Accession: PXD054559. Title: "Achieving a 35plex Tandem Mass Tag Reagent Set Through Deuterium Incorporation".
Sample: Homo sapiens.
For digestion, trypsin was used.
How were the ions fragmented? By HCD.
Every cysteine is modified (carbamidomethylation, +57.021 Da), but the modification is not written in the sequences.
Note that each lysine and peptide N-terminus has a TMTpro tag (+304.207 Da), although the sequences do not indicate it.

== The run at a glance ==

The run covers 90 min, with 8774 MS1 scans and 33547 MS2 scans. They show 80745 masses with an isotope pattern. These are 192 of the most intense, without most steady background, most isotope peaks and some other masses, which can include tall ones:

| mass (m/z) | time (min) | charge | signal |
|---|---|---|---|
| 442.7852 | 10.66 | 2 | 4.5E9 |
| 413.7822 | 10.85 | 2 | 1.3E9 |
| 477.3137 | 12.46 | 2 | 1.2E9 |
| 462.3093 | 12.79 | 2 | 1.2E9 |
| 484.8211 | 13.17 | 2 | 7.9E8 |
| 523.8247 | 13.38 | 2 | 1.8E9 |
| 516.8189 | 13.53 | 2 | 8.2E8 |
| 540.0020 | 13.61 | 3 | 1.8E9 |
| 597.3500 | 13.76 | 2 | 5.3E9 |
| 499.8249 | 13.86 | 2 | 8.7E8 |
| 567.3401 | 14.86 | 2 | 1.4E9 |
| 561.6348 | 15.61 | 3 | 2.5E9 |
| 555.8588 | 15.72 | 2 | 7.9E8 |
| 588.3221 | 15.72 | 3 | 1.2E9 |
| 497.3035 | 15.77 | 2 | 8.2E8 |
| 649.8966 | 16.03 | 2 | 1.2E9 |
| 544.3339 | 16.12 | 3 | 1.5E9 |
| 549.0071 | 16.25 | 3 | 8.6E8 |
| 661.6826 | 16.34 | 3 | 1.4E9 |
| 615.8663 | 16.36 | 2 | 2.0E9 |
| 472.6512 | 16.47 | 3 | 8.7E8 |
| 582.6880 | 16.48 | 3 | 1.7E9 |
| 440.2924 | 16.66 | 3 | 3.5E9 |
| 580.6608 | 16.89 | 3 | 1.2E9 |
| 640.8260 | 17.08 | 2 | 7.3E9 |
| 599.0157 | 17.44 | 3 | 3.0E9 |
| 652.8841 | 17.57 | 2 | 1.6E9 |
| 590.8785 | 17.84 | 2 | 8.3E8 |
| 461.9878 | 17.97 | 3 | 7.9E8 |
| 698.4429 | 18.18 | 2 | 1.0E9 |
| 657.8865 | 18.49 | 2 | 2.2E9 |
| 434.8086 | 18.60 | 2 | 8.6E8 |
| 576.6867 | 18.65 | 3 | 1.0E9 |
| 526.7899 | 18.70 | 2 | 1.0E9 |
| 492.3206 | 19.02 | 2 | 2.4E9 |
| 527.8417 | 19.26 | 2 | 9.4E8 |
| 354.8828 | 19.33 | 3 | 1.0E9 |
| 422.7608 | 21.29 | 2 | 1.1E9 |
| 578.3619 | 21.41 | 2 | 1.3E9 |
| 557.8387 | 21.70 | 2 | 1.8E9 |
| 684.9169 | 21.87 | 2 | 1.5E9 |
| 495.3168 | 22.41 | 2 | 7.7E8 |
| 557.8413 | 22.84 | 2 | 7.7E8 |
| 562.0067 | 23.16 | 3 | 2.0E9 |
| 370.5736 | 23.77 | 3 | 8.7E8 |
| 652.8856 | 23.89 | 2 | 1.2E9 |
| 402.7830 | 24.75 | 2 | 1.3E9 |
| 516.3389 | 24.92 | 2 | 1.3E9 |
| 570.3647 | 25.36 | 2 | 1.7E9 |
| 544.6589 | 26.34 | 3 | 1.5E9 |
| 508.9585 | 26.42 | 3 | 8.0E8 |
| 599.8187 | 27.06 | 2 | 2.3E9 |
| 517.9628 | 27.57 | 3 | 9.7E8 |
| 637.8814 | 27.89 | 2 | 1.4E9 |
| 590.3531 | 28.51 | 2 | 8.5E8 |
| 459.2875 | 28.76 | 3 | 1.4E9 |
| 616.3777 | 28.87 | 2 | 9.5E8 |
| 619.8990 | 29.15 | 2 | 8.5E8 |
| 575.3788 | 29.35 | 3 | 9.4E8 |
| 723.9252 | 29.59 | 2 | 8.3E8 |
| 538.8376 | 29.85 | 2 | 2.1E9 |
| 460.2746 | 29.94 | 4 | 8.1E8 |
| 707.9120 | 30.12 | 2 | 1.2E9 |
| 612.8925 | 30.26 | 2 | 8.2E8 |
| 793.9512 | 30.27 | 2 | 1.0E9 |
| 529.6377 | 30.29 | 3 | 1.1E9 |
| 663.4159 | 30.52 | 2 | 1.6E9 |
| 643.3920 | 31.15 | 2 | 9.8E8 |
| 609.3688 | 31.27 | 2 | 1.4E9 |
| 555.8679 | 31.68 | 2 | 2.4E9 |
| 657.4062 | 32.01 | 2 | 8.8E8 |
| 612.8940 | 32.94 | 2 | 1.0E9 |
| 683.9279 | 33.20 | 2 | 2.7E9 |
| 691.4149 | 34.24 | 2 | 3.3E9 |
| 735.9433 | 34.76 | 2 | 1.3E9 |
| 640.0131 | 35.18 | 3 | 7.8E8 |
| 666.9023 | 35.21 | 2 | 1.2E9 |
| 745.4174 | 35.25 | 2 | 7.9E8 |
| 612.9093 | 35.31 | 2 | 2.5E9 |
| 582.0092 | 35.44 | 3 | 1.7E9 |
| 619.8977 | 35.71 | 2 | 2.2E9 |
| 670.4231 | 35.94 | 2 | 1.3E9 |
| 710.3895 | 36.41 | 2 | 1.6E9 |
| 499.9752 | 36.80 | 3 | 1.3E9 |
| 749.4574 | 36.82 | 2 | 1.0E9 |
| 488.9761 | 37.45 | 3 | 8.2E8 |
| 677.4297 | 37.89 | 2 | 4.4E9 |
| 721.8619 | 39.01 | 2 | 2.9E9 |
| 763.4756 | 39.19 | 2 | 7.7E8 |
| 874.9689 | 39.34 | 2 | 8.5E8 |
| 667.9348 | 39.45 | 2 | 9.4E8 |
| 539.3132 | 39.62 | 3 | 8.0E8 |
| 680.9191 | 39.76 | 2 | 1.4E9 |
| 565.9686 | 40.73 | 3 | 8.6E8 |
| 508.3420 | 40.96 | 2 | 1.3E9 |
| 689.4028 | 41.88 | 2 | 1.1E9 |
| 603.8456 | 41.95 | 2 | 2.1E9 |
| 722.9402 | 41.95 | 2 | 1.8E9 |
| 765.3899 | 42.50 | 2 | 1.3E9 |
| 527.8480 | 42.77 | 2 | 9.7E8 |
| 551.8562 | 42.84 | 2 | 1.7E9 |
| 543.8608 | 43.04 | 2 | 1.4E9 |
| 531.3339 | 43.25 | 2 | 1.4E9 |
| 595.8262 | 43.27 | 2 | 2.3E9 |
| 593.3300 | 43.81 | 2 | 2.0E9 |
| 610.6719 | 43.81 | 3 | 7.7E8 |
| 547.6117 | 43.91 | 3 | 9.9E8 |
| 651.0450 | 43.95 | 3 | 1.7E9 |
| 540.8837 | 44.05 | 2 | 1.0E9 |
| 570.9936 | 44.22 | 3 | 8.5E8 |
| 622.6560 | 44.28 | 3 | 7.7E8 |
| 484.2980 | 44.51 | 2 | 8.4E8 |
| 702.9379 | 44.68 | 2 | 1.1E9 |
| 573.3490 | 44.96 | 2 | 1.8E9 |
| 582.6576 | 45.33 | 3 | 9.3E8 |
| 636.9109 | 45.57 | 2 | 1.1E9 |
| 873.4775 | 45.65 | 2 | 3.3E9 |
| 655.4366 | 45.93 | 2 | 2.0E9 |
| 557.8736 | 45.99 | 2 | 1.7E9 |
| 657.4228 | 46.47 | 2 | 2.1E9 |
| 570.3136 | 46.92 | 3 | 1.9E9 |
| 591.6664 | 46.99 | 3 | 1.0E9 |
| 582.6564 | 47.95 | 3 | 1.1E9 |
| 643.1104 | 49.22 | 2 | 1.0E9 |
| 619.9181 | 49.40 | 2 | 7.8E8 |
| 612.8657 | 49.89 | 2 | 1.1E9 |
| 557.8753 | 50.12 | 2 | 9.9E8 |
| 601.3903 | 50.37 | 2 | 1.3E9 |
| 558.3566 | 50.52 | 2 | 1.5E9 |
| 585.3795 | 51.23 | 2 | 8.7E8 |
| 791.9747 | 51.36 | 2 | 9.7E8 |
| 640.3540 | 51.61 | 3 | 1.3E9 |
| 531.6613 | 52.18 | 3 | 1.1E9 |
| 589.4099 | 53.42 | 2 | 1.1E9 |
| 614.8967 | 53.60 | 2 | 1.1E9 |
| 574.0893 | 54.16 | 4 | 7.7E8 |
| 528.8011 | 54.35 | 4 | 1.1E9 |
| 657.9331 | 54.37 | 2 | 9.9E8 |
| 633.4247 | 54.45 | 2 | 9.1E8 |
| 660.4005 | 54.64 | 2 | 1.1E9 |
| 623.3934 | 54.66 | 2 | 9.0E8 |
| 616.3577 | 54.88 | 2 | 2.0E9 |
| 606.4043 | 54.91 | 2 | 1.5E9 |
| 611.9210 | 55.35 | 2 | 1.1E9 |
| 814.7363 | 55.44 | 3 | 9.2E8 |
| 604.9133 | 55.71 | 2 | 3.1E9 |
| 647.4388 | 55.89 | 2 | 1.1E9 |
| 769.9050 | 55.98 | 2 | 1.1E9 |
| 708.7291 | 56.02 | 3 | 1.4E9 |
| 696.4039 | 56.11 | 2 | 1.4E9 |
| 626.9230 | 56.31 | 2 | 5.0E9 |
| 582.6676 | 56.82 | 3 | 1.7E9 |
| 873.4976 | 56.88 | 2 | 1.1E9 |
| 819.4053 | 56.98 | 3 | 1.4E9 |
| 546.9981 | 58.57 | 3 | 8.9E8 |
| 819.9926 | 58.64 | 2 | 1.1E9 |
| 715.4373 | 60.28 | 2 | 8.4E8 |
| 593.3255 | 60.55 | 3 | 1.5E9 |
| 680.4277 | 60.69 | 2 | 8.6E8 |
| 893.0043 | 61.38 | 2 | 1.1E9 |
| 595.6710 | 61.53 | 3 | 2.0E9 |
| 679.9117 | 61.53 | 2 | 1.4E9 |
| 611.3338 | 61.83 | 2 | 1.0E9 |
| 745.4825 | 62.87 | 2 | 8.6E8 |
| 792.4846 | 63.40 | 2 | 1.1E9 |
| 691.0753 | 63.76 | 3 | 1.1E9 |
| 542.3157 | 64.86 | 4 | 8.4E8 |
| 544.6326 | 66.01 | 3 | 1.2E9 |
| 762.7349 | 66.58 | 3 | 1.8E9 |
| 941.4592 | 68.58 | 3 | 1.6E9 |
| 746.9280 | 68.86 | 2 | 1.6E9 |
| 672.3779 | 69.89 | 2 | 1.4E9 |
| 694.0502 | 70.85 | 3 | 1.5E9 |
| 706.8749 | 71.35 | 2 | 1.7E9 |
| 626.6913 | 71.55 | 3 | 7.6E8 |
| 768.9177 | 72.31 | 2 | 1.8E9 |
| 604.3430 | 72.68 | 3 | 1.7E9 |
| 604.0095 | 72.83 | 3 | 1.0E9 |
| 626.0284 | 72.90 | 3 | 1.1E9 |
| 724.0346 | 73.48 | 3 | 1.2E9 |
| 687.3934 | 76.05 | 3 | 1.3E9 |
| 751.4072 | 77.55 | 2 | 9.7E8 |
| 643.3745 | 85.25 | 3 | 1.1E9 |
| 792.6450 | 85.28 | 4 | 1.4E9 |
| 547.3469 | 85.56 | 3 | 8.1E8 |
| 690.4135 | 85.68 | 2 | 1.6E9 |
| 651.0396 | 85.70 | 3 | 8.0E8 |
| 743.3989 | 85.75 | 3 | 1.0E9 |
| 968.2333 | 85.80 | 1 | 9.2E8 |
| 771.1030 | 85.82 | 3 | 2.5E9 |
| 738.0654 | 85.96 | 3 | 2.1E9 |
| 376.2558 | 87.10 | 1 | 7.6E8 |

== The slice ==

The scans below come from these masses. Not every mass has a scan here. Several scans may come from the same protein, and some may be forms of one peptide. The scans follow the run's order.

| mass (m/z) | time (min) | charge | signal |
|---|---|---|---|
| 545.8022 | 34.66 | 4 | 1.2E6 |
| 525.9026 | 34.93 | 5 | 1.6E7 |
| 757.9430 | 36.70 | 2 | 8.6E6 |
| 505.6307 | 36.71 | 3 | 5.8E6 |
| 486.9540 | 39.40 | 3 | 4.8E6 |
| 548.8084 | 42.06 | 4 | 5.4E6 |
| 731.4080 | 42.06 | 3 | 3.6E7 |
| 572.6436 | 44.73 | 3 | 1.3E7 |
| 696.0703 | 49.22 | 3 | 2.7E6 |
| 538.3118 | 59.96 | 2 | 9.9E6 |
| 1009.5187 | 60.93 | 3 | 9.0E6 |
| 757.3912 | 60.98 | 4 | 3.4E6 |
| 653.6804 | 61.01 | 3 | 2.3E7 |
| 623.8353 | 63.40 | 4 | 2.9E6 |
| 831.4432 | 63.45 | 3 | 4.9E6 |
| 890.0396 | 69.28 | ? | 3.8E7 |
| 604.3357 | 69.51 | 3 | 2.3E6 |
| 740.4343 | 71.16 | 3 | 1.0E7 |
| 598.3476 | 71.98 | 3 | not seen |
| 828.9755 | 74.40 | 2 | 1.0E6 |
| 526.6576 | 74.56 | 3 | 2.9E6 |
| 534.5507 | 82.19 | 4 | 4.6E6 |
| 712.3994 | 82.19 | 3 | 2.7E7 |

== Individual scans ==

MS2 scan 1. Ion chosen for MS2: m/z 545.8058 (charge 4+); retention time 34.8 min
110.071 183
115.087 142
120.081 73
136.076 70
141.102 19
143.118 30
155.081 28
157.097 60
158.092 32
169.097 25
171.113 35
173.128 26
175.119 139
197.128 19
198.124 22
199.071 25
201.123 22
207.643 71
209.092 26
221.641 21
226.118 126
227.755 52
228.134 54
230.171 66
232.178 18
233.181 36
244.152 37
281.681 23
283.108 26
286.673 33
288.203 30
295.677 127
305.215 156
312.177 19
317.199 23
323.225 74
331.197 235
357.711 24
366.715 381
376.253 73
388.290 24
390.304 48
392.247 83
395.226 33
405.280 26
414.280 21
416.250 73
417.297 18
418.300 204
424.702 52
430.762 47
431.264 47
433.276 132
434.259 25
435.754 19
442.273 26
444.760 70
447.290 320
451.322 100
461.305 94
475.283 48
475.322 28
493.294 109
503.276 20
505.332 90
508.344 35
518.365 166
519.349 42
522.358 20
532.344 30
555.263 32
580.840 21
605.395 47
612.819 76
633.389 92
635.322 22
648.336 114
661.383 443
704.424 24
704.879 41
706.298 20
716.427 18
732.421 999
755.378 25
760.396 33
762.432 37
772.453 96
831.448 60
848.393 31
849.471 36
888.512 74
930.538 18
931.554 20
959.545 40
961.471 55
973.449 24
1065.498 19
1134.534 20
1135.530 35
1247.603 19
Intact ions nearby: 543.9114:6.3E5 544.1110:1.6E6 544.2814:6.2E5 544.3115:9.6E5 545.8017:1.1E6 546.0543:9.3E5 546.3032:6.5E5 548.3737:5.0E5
Peptide matches: no confident match

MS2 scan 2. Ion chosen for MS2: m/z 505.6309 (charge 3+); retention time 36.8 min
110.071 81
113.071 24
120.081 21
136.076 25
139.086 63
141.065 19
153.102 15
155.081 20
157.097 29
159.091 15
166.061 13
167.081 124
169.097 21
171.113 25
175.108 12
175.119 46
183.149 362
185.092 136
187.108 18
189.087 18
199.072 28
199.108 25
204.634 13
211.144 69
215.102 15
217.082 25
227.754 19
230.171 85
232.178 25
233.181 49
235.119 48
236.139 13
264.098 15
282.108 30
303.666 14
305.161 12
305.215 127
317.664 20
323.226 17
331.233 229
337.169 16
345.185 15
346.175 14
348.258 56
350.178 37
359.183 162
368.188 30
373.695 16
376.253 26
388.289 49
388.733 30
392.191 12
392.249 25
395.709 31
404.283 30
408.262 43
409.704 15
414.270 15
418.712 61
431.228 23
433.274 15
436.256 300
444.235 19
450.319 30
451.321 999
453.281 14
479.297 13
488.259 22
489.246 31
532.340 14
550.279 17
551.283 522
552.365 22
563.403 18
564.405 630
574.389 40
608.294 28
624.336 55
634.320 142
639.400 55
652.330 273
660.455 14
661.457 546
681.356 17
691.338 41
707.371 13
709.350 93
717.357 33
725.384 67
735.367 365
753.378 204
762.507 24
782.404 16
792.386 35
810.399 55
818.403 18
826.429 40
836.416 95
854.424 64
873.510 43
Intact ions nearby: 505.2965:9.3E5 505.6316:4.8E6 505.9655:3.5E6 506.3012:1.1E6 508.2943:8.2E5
Peptide matches:
1. MDTTTPLK, 99%
Protein: Negative elongation factor A (NELFA, Q9H3P2)
Assignments: internal-TP-CO at 171.113, internal-PL-CO at 183.149, internal-DT-CO at 189.087, internal-DT-H2O at 199.072, internal-TP at 199.108, internal-PL at 211.144, internal-DT at 217.082, cleaved tag at 305.215, y3^2 at 331.233, a1 at 408.262, b1 at 436.256, y1 at 451.321, b2 at 551.283, y2 at 564.405, a3 at 624.336, b3-H2O at 634.320, b3 at 652.330, y3 at 661.457, a4 at 725.384, b4-H2O at 735.367, b4 at 753.378, y4 at 762.507, a5 at 826.429, b5-H2O at 836.416, b5 at 854.424

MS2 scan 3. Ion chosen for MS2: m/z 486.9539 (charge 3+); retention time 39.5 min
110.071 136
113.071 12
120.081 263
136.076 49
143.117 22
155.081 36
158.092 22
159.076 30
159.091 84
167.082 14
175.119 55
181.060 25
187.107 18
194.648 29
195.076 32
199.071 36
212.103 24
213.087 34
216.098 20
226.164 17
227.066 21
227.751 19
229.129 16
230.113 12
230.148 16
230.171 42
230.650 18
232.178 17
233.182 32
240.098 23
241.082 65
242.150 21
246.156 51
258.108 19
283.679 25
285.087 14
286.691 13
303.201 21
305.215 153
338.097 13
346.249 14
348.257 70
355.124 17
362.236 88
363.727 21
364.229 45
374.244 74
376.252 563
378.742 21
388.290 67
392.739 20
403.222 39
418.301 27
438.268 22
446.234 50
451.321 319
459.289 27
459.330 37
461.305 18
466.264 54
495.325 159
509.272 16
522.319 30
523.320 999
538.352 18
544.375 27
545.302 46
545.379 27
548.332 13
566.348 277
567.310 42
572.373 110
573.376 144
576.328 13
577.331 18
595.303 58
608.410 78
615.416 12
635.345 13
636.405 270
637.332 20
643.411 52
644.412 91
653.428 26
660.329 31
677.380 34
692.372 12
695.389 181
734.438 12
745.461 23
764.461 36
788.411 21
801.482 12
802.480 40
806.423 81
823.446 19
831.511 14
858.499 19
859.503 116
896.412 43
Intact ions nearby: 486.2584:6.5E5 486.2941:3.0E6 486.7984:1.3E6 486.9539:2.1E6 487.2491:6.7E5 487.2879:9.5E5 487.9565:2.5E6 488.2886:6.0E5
Peptide matches:
1. AFLQEDK, 98%
Protein: rRNA N(6)-adenosine-methyltransferase ZCCHC4 (ZCCHC4, Q9H5U6)
Assignments: imm. F at 120.081, y1^2 at 226.164, internal-QE-CO at 230.113, internal-QE-H2O at 240.098, internal-LQ at 242.150, internal-QE at 258.108, y2^2 at 283.679, cleaved tag at 305.215, a1 at 348.257, b1 at 376.252, y4-H2O^2 at 403.222, y1 at 451.321, a2 at 495.325, b2 at 523.320, y2-H2O at 548.332, y2 at 566.348, a3 at 608.410, b3 at 636.405, y3-H2O at 677.380, y3 at 695.389, b4 at 764.461, y4-NH3 at 806.423, y4 at 823.446

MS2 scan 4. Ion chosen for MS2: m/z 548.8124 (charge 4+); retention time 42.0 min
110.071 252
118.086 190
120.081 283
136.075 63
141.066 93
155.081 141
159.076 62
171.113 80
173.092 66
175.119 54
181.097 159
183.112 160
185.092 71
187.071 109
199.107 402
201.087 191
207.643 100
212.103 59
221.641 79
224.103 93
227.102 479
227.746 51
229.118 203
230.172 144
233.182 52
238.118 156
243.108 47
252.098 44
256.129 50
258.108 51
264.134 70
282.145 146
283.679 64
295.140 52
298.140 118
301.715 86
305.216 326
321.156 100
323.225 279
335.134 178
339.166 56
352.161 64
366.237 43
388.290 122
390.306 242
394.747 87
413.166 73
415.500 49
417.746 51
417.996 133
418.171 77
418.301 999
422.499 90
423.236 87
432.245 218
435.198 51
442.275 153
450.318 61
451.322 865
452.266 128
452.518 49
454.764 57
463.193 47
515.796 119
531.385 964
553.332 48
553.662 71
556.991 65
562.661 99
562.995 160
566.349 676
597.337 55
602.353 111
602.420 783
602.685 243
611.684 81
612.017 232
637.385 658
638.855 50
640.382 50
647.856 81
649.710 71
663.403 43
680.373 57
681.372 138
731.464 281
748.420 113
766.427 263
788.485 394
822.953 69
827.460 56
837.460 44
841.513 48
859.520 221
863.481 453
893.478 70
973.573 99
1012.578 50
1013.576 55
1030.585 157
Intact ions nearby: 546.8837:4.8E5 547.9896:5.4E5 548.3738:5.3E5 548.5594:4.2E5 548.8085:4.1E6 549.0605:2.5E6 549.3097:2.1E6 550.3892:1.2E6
Peptide matches:
1. IIAEGANGPTTPEADK, 90%
Protein: Glutamate dehydrogenase 1, mitochondrial (GLUD1, P00367) (or a close relative)
Assignments: internal-GP at 155.081, internal-EG-CO at 159.076, internal-PT-CO at 171.113, internal-AE-CO at 173.092, internal-PT-H2O at 181.097, internal-EG at 187.071, internal-PT at 199.107, internal-AE at 201.087, internal-PE at 227.102, internal-GPT-H2O at 238.118, internal-GAN at 243.108, internal-GPT at 256.129, internal-AEG at 258.108, y2^2 at 283.679, internal-PEA at 298.140, cleaved tag at 305.216, a1 at 390.306, internal-PEAD at 413.166, b1 at 418.301, y5-H2O^2 at 423.236, y5^2 at 432.245, y1 at 451.322, b2 at 531.385, y2 at 566.349, b3 at 602.420, y3 at 637.385, b4 at 731.464, y4-H2O at 748.420, y4 at 766.427, b5 at 788.485, b6-H2O at 841.513, b6 at 859.520, y5 at 863.481, b7 at 973.573, b8-H2O at 1012.578, b8-H2O 13C at 1013.576, b8 at 1030.585

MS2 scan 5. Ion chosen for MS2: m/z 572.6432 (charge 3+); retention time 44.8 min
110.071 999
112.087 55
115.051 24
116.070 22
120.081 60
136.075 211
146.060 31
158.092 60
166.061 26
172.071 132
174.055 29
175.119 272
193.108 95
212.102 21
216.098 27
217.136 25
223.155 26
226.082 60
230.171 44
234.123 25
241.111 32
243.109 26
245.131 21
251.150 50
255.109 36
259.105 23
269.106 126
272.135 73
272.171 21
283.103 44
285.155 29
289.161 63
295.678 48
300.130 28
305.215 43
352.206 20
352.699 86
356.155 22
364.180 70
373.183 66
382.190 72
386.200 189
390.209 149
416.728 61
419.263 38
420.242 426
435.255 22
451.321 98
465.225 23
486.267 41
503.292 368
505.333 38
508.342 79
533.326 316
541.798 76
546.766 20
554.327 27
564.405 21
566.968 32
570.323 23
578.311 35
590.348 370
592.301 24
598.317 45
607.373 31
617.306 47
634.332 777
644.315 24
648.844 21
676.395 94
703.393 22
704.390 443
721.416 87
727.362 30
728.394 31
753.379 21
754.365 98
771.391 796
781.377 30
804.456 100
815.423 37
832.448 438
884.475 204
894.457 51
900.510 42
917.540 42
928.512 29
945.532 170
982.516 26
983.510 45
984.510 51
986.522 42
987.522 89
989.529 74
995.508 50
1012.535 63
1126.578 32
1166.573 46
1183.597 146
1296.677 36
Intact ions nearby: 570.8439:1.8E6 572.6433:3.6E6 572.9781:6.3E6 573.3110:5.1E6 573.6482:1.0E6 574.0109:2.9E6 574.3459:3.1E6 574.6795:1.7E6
Peptide matches:
1. DIGNQLHMLTNR, 99%
Protein: Transformation/transcription domain-associated protein (TRRAP, Q9Y4A5)
Assignments: imm. H at 110.071, imm. R-NH3 at 112.087, y1-NH3 at 158.092, internal-GN at 172.071, y1 at 175.119, internal-TN at 216.098, internal-ML-CO at 217.136, internal-LH-CO at 223.155, internal-HM-CO at 241.111, internal-NQ at 243.109, internal-ML at 245.131, internal-LH at 251.150, internal-HM at 269.106, y2-NH3 at 272.135, internal-IGN at 285.155, y2 at 289.161, internal-GNQ at 300.130, cleaved tag at 305.215, y3-NH3 at 373.183, internal-LHM at 382.190, y6^2 at 386.200, y3 at 390.209, b1 at 420.242, y4-NH3 at 486.267, y4 at 503.292, a2 at 505.333, b2 at 533.326, b7^2 at 541.798, parent-NH3^3 at 566.968, b3 at 590.348, y10^2 at 592.301, b8-H2O^2 at 598.317, y5-NH3 at 617.306, y5 at 634.332, y11^2 at 648.844, a4 at 676.395, b4 at 704.390, y6-H2O at 753.379, y6-NH3 at 754.365, y6 at 771.391, a5 at 804.456, b5-NH3 at 815.423, b5 at 832.448, y7 at 884.475, a6 at 917.540, b6-NH3 at 928.512, b6 at 945.532, y8-NH3 at 995.508, y8 at 1012.535, y9 at 1126.578, y10-NH3 at 1166.573, y10 at 1183.597, y11 at 1296.677

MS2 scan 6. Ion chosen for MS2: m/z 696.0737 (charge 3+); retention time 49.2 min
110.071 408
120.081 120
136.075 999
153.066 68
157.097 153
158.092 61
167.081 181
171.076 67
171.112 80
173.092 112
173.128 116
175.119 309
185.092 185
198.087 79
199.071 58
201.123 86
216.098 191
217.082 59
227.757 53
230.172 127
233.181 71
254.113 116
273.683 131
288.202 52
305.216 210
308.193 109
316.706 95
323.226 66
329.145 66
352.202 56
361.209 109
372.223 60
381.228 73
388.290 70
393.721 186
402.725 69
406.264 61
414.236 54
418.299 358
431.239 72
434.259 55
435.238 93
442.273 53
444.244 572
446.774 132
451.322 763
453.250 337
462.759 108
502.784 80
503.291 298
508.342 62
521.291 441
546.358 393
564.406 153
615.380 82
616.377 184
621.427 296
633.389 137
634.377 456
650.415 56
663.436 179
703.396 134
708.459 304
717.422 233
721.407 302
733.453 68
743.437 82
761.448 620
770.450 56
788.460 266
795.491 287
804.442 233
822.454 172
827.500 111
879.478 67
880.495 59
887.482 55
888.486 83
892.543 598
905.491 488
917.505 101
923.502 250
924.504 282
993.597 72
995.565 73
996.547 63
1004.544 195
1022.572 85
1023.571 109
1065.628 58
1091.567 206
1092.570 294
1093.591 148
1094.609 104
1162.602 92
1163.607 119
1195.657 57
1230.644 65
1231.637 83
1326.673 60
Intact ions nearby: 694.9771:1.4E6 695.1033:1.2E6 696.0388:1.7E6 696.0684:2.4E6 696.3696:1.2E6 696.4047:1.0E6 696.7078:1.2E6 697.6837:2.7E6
Peptide matches:
1. TDLSTTVATPSSGLK, 90%
Protein: Histone-lysine N-methyltransferase 2A (KMT2A, Q03164)
Assignments: cleaved tag at 305.216, internal-PSSG at 329.145, b1 at 406.264, y6^2 at 446.774, y1 at 451.322, b2 at 521.291, y2 at 564.406, y3 at 621.427, b3 at 634.377, b4-H2O at 703.396, y4 at 708.459, b4 at 721.407, y5 at 795.491, b5-H2O at 804.442, b5 at 822.454, y6 at 892.543, b6-H2O at 905.491, b6 at 923.502, b6 13C at 924.504, y7 at 993.597, b7 at 1022.572

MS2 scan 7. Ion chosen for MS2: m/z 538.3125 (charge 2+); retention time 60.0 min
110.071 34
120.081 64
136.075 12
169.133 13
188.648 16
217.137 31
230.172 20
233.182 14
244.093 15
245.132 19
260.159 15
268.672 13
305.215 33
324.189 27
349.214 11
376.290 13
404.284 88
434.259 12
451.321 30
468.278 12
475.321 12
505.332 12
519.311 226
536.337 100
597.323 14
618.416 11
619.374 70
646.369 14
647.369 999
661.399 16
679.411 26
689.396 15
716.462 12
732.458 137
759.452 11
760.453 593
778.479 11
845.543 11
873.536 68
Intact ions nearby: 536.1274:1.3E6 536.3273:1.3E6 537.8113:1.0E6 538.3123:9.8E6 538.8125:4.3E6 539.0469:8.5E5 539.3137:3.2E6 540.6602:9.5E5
Peptide matches: not identified

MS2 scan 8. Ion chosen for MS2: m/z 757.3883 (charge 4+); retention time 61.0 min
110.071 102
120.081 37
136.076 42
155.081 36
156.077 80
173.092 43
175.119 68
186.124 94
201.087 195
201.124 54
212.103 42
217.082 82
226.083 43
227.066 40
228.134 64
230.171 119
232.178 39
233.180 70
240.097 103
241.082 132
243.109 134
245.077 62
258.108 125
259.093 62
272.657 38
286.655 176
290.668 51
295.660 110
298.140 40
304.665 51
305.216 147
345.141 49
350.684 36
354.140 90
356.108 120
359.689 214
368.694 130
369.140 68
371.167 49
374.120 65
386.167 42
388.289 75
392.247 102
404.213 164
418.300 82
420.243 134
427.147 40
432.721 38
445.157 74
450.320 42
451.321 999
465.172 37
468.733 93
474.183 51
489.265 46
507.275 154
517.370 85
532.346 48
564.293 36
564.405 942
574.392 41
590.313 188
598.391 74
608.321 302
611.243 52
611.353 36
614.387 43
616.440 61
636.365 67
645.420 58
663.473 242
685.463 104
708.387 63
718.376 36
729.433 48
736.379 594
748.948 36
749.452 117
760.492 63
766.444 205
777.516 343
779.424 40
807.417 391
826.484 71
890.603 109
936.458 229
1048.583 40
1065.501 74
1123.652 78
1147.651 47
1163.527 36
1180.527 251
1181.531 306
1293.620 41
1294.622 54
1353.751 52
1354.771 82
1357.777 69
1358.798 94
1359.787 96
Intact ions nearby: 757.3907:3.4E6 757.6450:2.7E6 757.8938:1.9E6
Peptide matches:
1. DSTQAEEDLSEQEQNQLNVLK, 99%
Protein: Nitric oxide-associated protein 1 (NOA1, Q8NC60)
Assignments: internal-AE-CO at 173.092, internal-AE at 201.087, internal-LS at 201.124, internal-SE at 217.082, internal-ED-H2O at 227.066, internal-LN at 228.134, internal-EQ-H2O at 240.097, internal-EE-H2O at 241.082, internal-QN at 243.109, internal-ED at 245.077, internal-EQ at 258.108, internal-EE at 259.093, cleaved tag at 305.216, internal-SEQ at 345.141, internal-EED-H2O at 356.108, internal-QNQ at 371.167, internal-EED at 374.120, internal-QEQ at 386.167, a1 at 392.247, b1 at 420.243, internal-AEED at 445.157, y1 at 451.321, internal-SEQE at 474.183, b2-H2O at 489.265, b2 at 507.275, y2 at 564.405, b3-H2O at 590.313, b3 at 608.321, y3 at 663.473, a4 at 708.387, b4-H2O at 718.376, b4 at 736.379, y4-NH3 at 760.492, y4 at 777.516, a5 at 779.424, b5 at 807.417, y5 at 890.603, b6 at 936.458, b7 at 1065.501, b8 at 1180.527, b8 13C at 1181.531, b9 at 1293.620, b9 13C at 1294.622

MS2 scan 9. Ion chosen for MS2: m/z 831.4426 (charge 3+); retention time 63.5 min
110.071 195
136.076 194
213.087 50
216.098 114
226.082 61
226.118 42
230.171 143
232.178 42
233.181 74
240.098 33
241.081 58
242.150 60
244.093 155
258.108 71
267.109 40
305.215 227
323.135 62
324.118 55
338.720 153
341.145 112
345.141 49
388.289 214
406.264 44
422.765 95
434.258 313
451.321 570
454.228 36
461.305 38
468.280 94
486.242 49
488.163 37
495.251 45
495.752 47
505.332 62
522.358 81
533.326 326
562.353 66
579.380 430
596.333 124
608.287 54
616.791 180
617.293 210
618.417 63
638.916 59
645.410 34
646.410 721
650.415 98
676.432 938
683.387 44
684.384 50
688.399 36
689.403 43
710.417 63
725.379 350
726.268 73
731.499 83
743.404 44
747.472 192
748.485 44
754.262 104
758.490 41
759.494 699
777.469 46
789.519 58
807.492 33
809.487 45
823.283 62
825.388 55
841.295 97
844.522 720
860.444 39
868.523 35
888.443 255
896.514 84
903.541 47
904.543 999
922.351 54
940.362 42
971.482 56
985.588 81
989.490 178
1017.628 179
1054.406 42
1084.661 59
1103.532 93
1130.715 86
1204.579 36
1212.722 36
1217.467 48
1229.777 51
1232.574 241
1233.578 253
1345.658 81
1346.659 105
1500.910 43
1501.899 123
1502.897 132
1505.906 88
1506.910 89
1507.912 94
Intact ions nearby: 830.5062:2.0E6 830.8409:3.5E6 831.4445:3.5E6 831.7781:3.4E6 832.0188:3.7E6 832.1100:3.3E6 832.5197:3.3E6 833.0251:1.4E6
Peptide matches:
1. YQEYTNELQETLPQK, 99%
Protein: Serine/threonine-protein kinase TBK1 (TBK1, Q9UHD2)
Assignments: imm. Y at 136.076, cleaved tag at 305.215, y3^2 at 338.720, internal-TNE at 345.141, y1 at 451.321, b1 at 468.280, y2-NH3 at 562.353, y2 at 579.380, b2 at 596.333, y3 at 676.432, b3 at 725.379, y4 at 789.519, a4 at 860.444, b4 at 888.443, b5-H2O at 971.482, b5 at 989.490, b6 at 1103.532, a7 at 1204.579, b7 at 1232.574, b7 13C at 1233.578, b8 at 1345.658, b8 13C at 1346.659

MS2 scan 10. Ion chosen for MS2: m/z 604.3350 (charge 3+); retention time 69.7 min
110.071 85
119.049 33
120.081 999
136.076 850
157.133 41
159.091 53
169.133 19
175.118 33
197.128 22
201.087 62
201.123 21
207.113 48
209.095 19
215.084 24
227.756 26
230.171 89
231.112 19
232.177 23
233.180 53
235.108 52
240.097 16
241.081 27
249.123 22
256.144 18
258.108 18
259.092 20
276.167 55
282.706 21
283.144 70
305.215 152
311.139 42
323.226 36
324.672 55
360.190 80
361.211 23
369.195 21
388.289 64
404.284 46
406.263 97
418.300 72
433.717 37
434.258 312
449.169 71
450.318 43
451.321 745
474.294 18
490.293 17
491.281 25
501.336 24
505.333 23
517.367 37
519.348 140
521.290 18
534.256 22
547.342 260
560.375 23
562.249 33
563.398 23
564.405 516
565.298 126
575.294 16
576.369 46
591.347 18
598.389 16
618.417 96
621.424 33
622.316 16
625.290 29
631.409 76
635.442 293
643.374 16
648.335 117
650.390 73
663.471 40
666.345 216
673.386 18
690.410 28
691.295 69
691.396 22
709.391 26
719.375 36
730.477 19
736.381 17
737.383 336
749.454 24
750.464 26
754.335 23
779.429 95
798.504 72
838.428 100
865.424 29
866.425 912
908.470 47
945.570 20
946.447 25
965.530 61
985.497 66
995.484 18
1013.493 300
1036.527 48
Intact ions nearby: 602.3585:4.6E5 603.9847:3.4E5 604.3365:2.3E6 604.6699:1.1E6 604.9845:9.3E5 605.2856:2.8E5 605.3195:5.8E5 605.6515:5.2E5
Peptide matches:
1. EMTAEFYALK, 99%
Protein: Transformation/transcription domain-associated protein (TRRAP, Q9Y4A5)
Assignments: imm. F at 120.081, imm. Y at 136.076, internal-AE at 201.087, internal-YA-CO at 207.113, internal-YA at 235.108, y2^2 at 282.706, internal-FY-CO at 283.144, cleaved tag at 305.215, internal-FY at 311.139, a1 at 406.263, b1 at 434.258, y1 at 451.321, y2 at 564.405, b2 at 565.298, y3-NH3 at 618.417, y3 at 635.442, b3-H2O at 648.335, b3 at 666.345, a4 at 709.391, b4-H2O at 719.375, b4 at 737.383, y4 at 798.504, a5 at 838.428, b5 at 866.425, y5 at 945.570, a6 at 985.497, b6-H2O at 995.484, b6 at 1013.493

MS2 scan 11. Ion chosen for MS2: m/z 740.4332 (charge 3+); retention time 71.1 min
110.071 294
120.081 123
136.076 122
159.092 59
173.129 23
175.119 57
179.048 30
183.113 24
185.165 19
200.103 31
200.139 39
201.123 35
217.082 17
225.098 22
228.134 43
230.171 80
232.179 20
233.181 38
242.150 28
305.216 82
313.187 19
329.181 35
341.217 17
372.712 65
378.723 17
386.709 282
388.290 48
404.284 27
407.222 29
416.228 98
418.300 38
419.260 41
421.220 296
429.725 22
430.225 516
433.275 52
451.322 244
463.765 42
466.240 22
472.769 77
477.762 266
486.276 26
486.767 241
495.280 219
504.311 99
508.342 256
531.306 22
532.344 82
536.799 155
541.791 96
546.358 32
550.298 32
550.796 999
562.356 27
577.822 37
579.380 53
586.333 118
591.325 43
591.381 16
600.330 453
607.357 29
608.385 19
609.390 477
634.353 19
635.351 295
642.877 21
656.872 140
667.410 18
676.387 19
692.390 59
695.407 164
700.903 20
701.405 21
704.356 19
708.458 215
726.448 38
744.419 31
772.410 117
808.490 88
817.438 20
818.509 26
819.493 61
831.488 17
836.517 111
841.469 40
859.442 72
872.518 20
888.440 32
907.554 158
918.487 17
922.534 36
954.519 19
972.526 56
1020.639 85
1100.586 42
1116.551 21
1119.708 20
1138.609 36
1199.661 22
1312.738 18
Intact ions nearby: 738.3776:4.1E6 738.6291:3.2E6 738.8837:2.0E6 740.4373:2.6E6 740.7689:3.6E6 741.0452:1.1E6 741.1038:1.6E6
Peptide matches:
1. QAMHSLQVLAQVTGK, 99%
Protein: Transformation/transcription domain-associated protein (TRRAP, Q9Y4A5)
Assignments: imm. H at 110.071, internal-SL-CO at 173.129, internal-SL-H2O at 183.113, internal-AQ at 200.103, internal-QV-CO at 200.139, internal-SL at 201.123, internal-HS at 225.098, internal-QV at 228.134, internal-LQ at 242.150, cleaved tag at 305.216, internal-LAQ at 313.187, internal-SLQ at 329.181, internal-LQV at 341.217, b4^2 at 386.709, b5-H2O^2 at 421.220, b5^2 at 430.225, b1 at 433.275, y1 at 451.322, internal-HSLQ at 466.240, b6-H2O^2 at 477.762, b6^2 at 486.767, b2 at 504.311, y2 at 508.342, b7-H2O^2 at 541.791, b7^2 at 550.796, b8-H2O^2 at 591.325, y3-H2O at 591.381, b8^2 at 600.330, a3 at 607.357, y3 at 609.390, b3 at 635.351, b9^2 at 656.872, b10^2 at 692.390, y4 at 708.458, a4 at 744.419, b4 at 772.410, y5-H2O at 818.509, y5-NH3 at 819.493, y5 at 836.517, b5 at 859.442, y6 at 907.554, b6-H2O at 954.519, b6 at 972.526, y7 at 1020.639, b7 at 1100.586, y8 at 1119.708, b8 at 1199.661, b9 at 1312.738

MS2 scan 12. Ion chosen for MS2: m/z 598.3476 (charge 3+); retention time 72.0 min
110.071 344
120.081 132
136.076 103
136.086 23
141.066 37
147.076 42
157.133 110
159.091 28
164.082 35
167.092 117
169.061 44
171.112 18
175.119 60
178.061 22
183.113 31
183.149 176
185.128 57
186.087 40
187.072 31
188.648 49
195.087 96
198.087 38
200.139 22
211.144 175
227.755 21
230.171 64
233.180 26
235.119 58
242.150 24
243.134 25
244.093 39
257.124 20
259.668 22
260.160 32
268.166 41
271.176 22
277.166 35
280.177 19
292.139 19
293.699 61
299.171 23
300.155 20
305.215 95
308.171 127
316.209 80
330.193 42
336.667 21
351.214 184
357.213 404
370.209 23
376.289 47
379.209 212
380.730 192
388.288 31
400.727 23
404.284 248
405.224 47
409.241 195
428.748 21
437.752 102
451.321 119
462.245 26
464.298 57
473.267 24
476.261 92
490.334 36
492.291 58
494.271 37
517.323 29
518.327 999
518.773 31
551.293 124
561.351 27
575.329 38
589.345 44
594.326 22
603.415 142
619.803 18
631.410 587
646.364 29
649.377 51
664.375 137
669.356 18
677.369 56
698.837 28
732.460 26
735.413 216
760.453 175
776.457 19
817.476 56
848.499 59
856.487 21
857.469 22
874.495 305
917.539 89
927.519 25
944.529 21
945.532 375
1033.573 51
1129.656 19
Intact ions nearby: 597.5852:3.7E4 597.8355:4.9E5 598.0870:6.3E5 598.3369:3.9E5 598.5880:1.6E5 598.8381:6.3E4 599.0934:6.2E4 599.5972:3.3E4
Peptide matches:
1. VNIEGGAIALGHPLGA, 99%
Protein: Acetyl-CoA acetyltransferase, cytosolic (ACAT2, Q9BWD1)
Assignments: imm. H at 110.071, y2 at 147.076, internal-AI-CO at 157.133, internal-GH-CO at 167.092, internal-EG-H2O at 169.061, internal-LG at 171.112, internal-PL-CO at 183.149, internal-AI at 185.128, internal-GGA at 186.087, internal-EG at 187.072, internal-GH at 195.087, internal-PL at 211.144, internal-HP at 235.119, y3-H2O at 242.150, internal-IE at 243.134, internal-EGG at 244.093, y3 at 260.160, internal-PLG at 268.166, internal-GHP at 292.139, internal-GGAI at 299.171, internal-IEG at 300.155, cleaved tag at 305.215, internal-LGH at 308.171, y4 at 357.213, a1 at 376.289, internal-ALGH at 379.209, b1 at 404.284, internal-LGHP at 405.224, a2 at 490.334, y5 at 494.271, b2 at 518.327, y6 at 551.293, a3 at 603.415, b3 at 631.410, y7 at 664.375, a4 at 732.460, y8 at 735.413, b4 at 760.453, b5 at 817.476, y9 at 848.499, b6-H2O at 856.487, b6-NH3 at 857.469, b6 at 874.495, a7 at 917.539, b7-H2O at 927.519, b7 at 945.532, y12 at 1033.573, b9 at 1129.656

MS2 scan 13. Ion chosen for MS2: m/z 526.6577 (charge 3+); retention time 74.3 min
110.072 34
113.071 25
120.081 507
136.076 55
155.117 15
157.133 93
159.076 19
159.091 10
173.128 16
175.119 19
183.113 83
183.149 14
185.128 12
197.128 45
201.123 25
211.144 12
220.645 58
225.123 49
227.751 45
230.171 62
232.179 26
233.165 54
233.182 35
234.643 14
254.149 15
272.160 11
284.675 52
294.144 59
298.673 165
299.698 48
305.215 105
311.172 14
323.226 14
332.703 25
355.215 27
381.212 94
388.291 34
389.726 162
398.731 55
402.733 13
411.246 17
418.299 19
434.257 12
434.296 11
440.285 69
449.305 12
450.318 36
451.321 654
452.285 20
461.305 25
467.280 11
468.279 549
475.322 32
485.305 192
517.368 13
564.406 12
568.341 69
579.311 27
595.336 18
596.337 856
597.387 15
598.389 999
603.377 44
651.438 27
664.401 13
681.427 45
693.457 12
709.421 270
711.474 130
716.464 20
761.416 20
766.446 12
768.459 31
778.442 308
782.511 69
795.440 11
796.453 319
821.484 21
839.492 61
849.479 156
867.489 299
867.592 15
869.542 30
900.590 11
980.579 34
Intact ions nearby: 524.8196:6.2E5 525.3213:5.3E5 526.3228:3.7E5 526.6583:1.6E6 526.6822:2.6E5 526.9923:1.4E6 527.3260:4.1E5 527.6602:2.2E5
Peptide matches:
1. YQLSAIFK, 99%
Protein: Transformation/transcription domain-associated protein (TRRAP, Q9Y4A5)
Assignments: imm. F at 120.081, imm. Y at 136.076, internal-AI-CO at 157.133, internal-SA at 159.076, internal-LS-CO at 173.128, internal-LS-H2O at 183.113, internal-AI at 185.128, internal-LS at 201.123, internal-LSA-H2O at 254.149, internal-LSA at 272.160, y2^2 at 299.698, cleaved tag at 305.215, y1-NH3 at 434.296, a1 at 440.285, y1 at 451.321, b1 at 468.279, a2 at 568.341, b2-NH3 at 579.311, b2 at 596.337, y2 at 598.389, a3 at 681.427, b3 at 709.421, y3 at 711.474, a4 at 768.459, b4-H2O at 778.442, y4 at 782.511, b4 at 796.453, a5 at 839.492, b5-H2O at 849.479, b5 at 867.489, y5 at 869.542, b6 at 980.579

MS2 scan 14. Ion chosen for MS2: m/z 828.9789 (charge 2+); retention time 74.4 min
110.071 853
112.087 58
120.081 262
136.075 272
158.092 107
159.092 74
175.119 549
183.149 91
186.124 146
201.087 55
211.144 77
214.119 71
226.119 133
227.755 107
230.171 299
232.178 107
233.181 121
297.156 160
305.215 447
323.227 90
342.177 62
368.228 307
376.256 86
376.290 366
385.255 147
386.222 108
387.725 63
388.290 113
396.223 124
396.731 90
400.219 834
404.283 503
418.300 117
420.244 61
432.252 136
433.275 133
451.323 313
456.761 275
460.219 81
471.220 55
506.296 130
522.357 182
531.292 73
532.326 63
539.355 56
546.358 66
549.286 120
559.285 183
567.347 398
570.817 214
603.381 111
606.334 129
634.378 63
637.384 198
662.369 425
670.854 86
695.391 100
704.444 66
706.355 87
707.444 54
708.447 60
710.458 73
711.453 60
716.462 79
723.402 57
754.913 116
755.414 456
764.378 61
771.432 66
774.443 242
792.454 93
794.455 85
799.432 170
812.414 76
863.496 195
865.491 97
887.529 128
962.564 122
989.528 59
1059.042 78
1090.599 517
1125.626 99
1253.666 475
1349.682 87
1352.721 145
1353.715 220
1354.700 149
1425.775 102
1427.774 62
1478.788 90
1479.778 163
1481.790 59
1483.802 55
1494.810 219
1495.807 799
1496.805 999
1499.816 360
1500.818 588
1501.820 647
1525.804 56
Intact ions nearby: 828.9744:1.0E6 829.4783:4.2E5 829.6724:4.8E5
Peptide matches:
1. VYPQAVYFPIR, 99%
Protein: Transformation/transcription domain-associated protein (TRRAP, Q9Y4A5)
Assignments: imm. R-NH3 at 112.087, imm. F at 120.081, imm. Y at 136.075, y1-NH3 at 158.092, y1 at 175.119, internal-PQA at 297.156, cleaved tag at 305.215, y3-NH3 at 368.228, a1 at 376.290, y3 at 385.255, internal-PQAV at 396.223, b1 at 404.283, internal-YPQA at 460.219, y4 at 532.326, a2 at 539.355, internal-PQAVY at 559.285, b2 at 567.347, y5 at 695.391, internal-PQAVYF at 706.355, b4-H2O at 774.443, b4 at 792.454, y6 at 794.455, b5 at 863.496, y7 at 865.491, b6 at 962.564, y9 at 1090.599, b7 at 1125.626, y10 at 1253.666, b9-NH3 at 1352.721, b9-NH3 13C at 1353.715

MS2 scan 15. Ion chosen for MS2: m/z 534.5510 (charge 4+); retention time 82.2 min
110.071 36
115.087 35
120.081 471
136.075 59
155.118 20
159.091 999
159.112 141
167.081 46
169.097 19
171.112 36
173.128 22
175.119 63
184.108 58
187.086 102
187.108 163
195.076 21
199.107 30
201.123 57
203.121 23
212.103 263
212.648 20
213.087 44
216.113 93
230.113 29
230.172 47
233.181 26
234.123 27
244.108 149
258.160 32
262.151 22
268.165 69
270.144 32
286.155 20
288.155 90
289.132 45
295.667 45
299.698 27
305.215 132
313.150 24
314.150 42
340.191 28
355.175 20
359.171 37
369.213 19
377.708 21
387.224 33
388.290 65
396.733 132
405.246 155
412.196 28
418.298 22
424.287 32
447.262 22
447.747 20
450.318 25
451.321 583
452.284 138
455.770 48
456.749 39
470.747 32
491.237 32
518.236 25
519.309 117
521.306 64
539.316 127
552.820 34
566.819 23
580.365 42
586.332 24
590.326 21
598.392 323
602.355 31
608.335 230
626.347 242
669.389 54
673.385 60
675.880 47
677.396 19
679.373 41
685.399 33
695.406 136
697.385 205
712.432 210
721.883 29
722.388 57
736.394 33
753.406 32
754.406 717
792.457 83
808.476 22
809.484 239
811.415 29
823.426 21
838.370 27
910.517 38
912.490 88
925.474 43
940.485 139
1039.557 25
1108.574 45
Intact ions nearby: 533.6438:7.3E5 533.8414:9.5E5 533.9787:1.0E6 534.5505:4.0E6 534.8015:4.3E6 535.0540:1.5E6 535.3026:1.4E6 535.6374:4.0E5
Peptide matches:
1. FSSAGWVSVTPNFK, 99%
Protein: Nitric oxide-associated protein 1 (NOA1, Q8NC60)
Assignments: imm. F at 120.081, imm. W at 159.091, internal-VS-CO at 159.112, internal-VS-H2O at 169.097, internal-TP-CO at 171.112, internal-VT-CO at 173.128, internal-PN-CO at 184.108, internal-VS at 187.108, internal-TP at 199.107, internal-VT at 201.123, internal-PN at 212.103, internal-GW-CO at 216.113, internal-GW at 244.108, internal-WV-CO at 258.160, internal-SVT-H2O at 270.144, internal-WV at 286.155, internal-SVT at 288.155, y2^2 at 299.698, cleaved tag at 305.215, internal-TPN at 313.150, internal-PNF at 359.171, internal-VSVT at 387.224, y4-NH3^2 at 396.733, y4^2 at 405.246, a1 at 424.287, y5-NH3^2 at 447.262, y1 at 451.321, b1 at 452.284, y5^2 at 455.770, b2-H2O at 521.306, b2 at 539.316, y2 at 598.392, b3-H2O at 608.335, b3 at 626.347, a4 at 669.389, b4-H2O at 679.373, y3-NH3 at 695.406, b4 at 697.385, y3 at 712.432, b5-H2O at 736.394, b5 at 754.406, y4-NH3 at 792.457, y4 at 809.484, a6 at 912.490, b6 at 940.485, b7 at 1039.557, b8-H2O at 1108.574

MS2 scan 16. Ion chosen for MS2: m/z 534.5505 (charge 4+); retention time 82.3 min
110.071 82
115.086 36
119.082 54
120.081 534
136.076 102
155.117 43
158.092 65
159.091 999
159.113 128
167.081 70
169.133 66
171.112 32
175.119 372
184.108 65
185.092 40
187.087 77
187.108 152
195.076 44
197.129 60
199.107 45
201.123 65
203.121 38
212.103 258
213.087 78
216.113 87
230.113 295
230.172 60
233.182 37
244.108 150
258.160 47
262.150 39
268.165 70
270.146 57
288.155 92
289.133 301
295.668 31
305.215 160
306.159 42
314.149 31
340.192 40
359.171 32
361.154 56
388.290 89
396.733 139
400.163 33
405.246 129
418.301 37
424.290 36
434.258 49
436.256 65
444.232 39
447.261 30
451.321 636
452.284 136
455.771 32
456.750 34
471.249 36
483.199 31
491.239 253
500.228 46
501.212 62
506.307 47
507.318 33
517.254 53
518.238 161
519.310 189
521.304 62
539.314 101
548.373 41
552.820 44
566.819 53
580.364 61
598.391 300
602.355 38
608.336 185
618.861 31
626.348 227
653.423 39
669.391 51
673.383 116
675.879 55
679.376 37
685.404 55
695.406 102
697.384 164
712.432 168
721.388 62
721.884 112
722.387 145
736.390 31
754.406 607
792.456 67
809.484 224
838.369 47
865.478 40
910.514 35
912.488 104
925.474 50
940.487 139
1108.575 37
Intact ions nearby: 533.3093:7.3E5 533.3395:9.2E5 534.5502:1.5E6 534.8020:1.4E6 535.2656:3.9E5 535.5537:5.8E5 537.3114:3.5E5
Same precursor as scan 15 and at about the same time. Shared peaks include scan 15's b5, b6, y1, y2, y3, y4, y4^2 and y5^2.
Peptide matches:
1. FSSAGWVSVTPNFK, 99%
Protein: Nitric oxide-associated protein 1 (NOA1, Q8NC60)
Assignments: imm. F at 120.081, imm. W at 159.091, internal-VS-CO at 159.113, internal-TP-CO at 171.112, internal-PN-CO at 184.108, internal-VS at 187.108, internal-TP at 199.107, internal-VT at 201.123, internal-PN at 212.103, internal-GW-CO at 216.113, internal-GW at 244.108, internal-SVT-H2O at 270.146, internal-SVT at 288.155, cleaved tag at 305.215, internal-PNF at 359.171, y4-NH3^2 at 396.733, y4^2 at 405.246, a1 at 424.290, y5-NH3^2 at 447.261, y1 at 451.321, b1 at 452.284, y5^2 at 455.771, b2-H2O at 521.304, b2 at 539.314, y2 at 598.391, b3-H2O at 608.336, b3 at 626.348, a4 at 669.391, b4-H2O at 679.376, y3-NH3 at 695.406, b4 at 697.384, y3 at 712.432, b5-H2O at 736.390, b5 at 754.406, y4-NH3 at 792.456, y4 at 809.484, a6 at 912.488, b6 at 940.487, b8-H2O at 1108.575

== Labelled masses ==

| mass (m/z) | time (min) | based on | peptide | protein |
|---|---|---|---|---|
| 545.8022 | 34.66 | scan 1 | unlabelled | - |
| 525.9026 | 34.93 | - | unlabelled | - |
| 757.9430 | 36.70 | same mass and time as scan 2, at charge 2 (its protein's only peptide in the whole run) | MDTTTPLK | NELFA (rests on one peptide) |
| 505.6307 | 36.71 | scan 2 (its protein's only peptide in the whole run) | MDTTTPLK | NELFA (rests on one peptide) |
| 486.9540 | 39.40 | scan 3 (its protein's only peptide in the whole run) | AFLQEDK | ZCCHC4 (rests on one peptide) |
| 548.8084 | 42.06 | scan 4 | IIAEGANGPTTPEADK | GLUD1 (or a close relative) |
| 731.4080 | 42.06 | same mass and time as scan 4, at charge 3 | IIAEGANGPTTPEADK | GLUD1 (or a close relative) |
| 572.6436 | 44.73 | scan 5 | DIGNQLHMLTNR | TRRAP |
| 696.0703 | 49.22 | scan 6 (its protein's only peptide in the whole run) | TDLSTTVATPSSGLK | KMT2A (rests on one peptide) |
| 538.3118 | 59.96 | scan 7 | unlabelled | - |
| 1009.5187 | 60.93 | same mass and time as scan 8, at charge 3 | DSTQAEEDLSEQEQNQLNVLK | NOA1 |
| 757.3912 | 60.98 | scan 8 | DSTQAEEDLSEQEQNQLNVLK | NOA1 |
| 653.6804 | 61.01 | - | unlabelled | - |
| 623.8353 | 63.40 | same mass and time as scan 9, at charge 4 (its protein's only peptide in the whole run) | YQEYTNELQETLPQK | TBK1 (rests on one peptide) |
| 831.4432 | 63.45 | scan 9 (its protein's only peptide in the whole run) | YQEYTNELQETLPQK | TBK1 (rests on one peptide) |
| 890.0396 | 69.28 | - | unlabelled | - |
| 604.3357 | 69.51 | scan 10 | EMTAEFYALK | TRRAP |
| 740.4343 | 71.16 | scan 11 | QAMHSLQVLAQVTGK | TRRAP |
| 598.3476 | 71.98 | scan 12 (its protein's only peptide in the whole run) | VNIEGGAIALGHPLGA | ACAT2 (rests on one peptide) |
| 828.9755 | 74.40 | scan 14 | VYPQAVYFPIR | TRRAP |
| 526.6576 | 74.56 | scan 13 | YQLSAIFK | TRRAP |
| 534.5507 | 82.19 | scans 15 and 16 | FSSAGWVSVTPNFK | NOA1 |
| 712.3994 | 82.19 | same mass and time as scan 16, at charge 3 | FSSAGWVSVTPNFK | NOA1 |

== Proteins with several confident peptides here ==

- Scans 5, 10, 11, 13 and 14: 5 peptides of Transformation/transcription domain-associated protein (TRRAP, Q9Y4A5). These scans cover residues 462-469, 1259-1273, 2583-2594, 3116-3125 and 3260-3270 of its 3859 residues.
- Scans 8, 15 and 16: 2 peptides of Nitric oxide-associated protein 1 (NOA1, Q8NC60). These scans cover residues 410-430 and 625-638 of its 698 residues.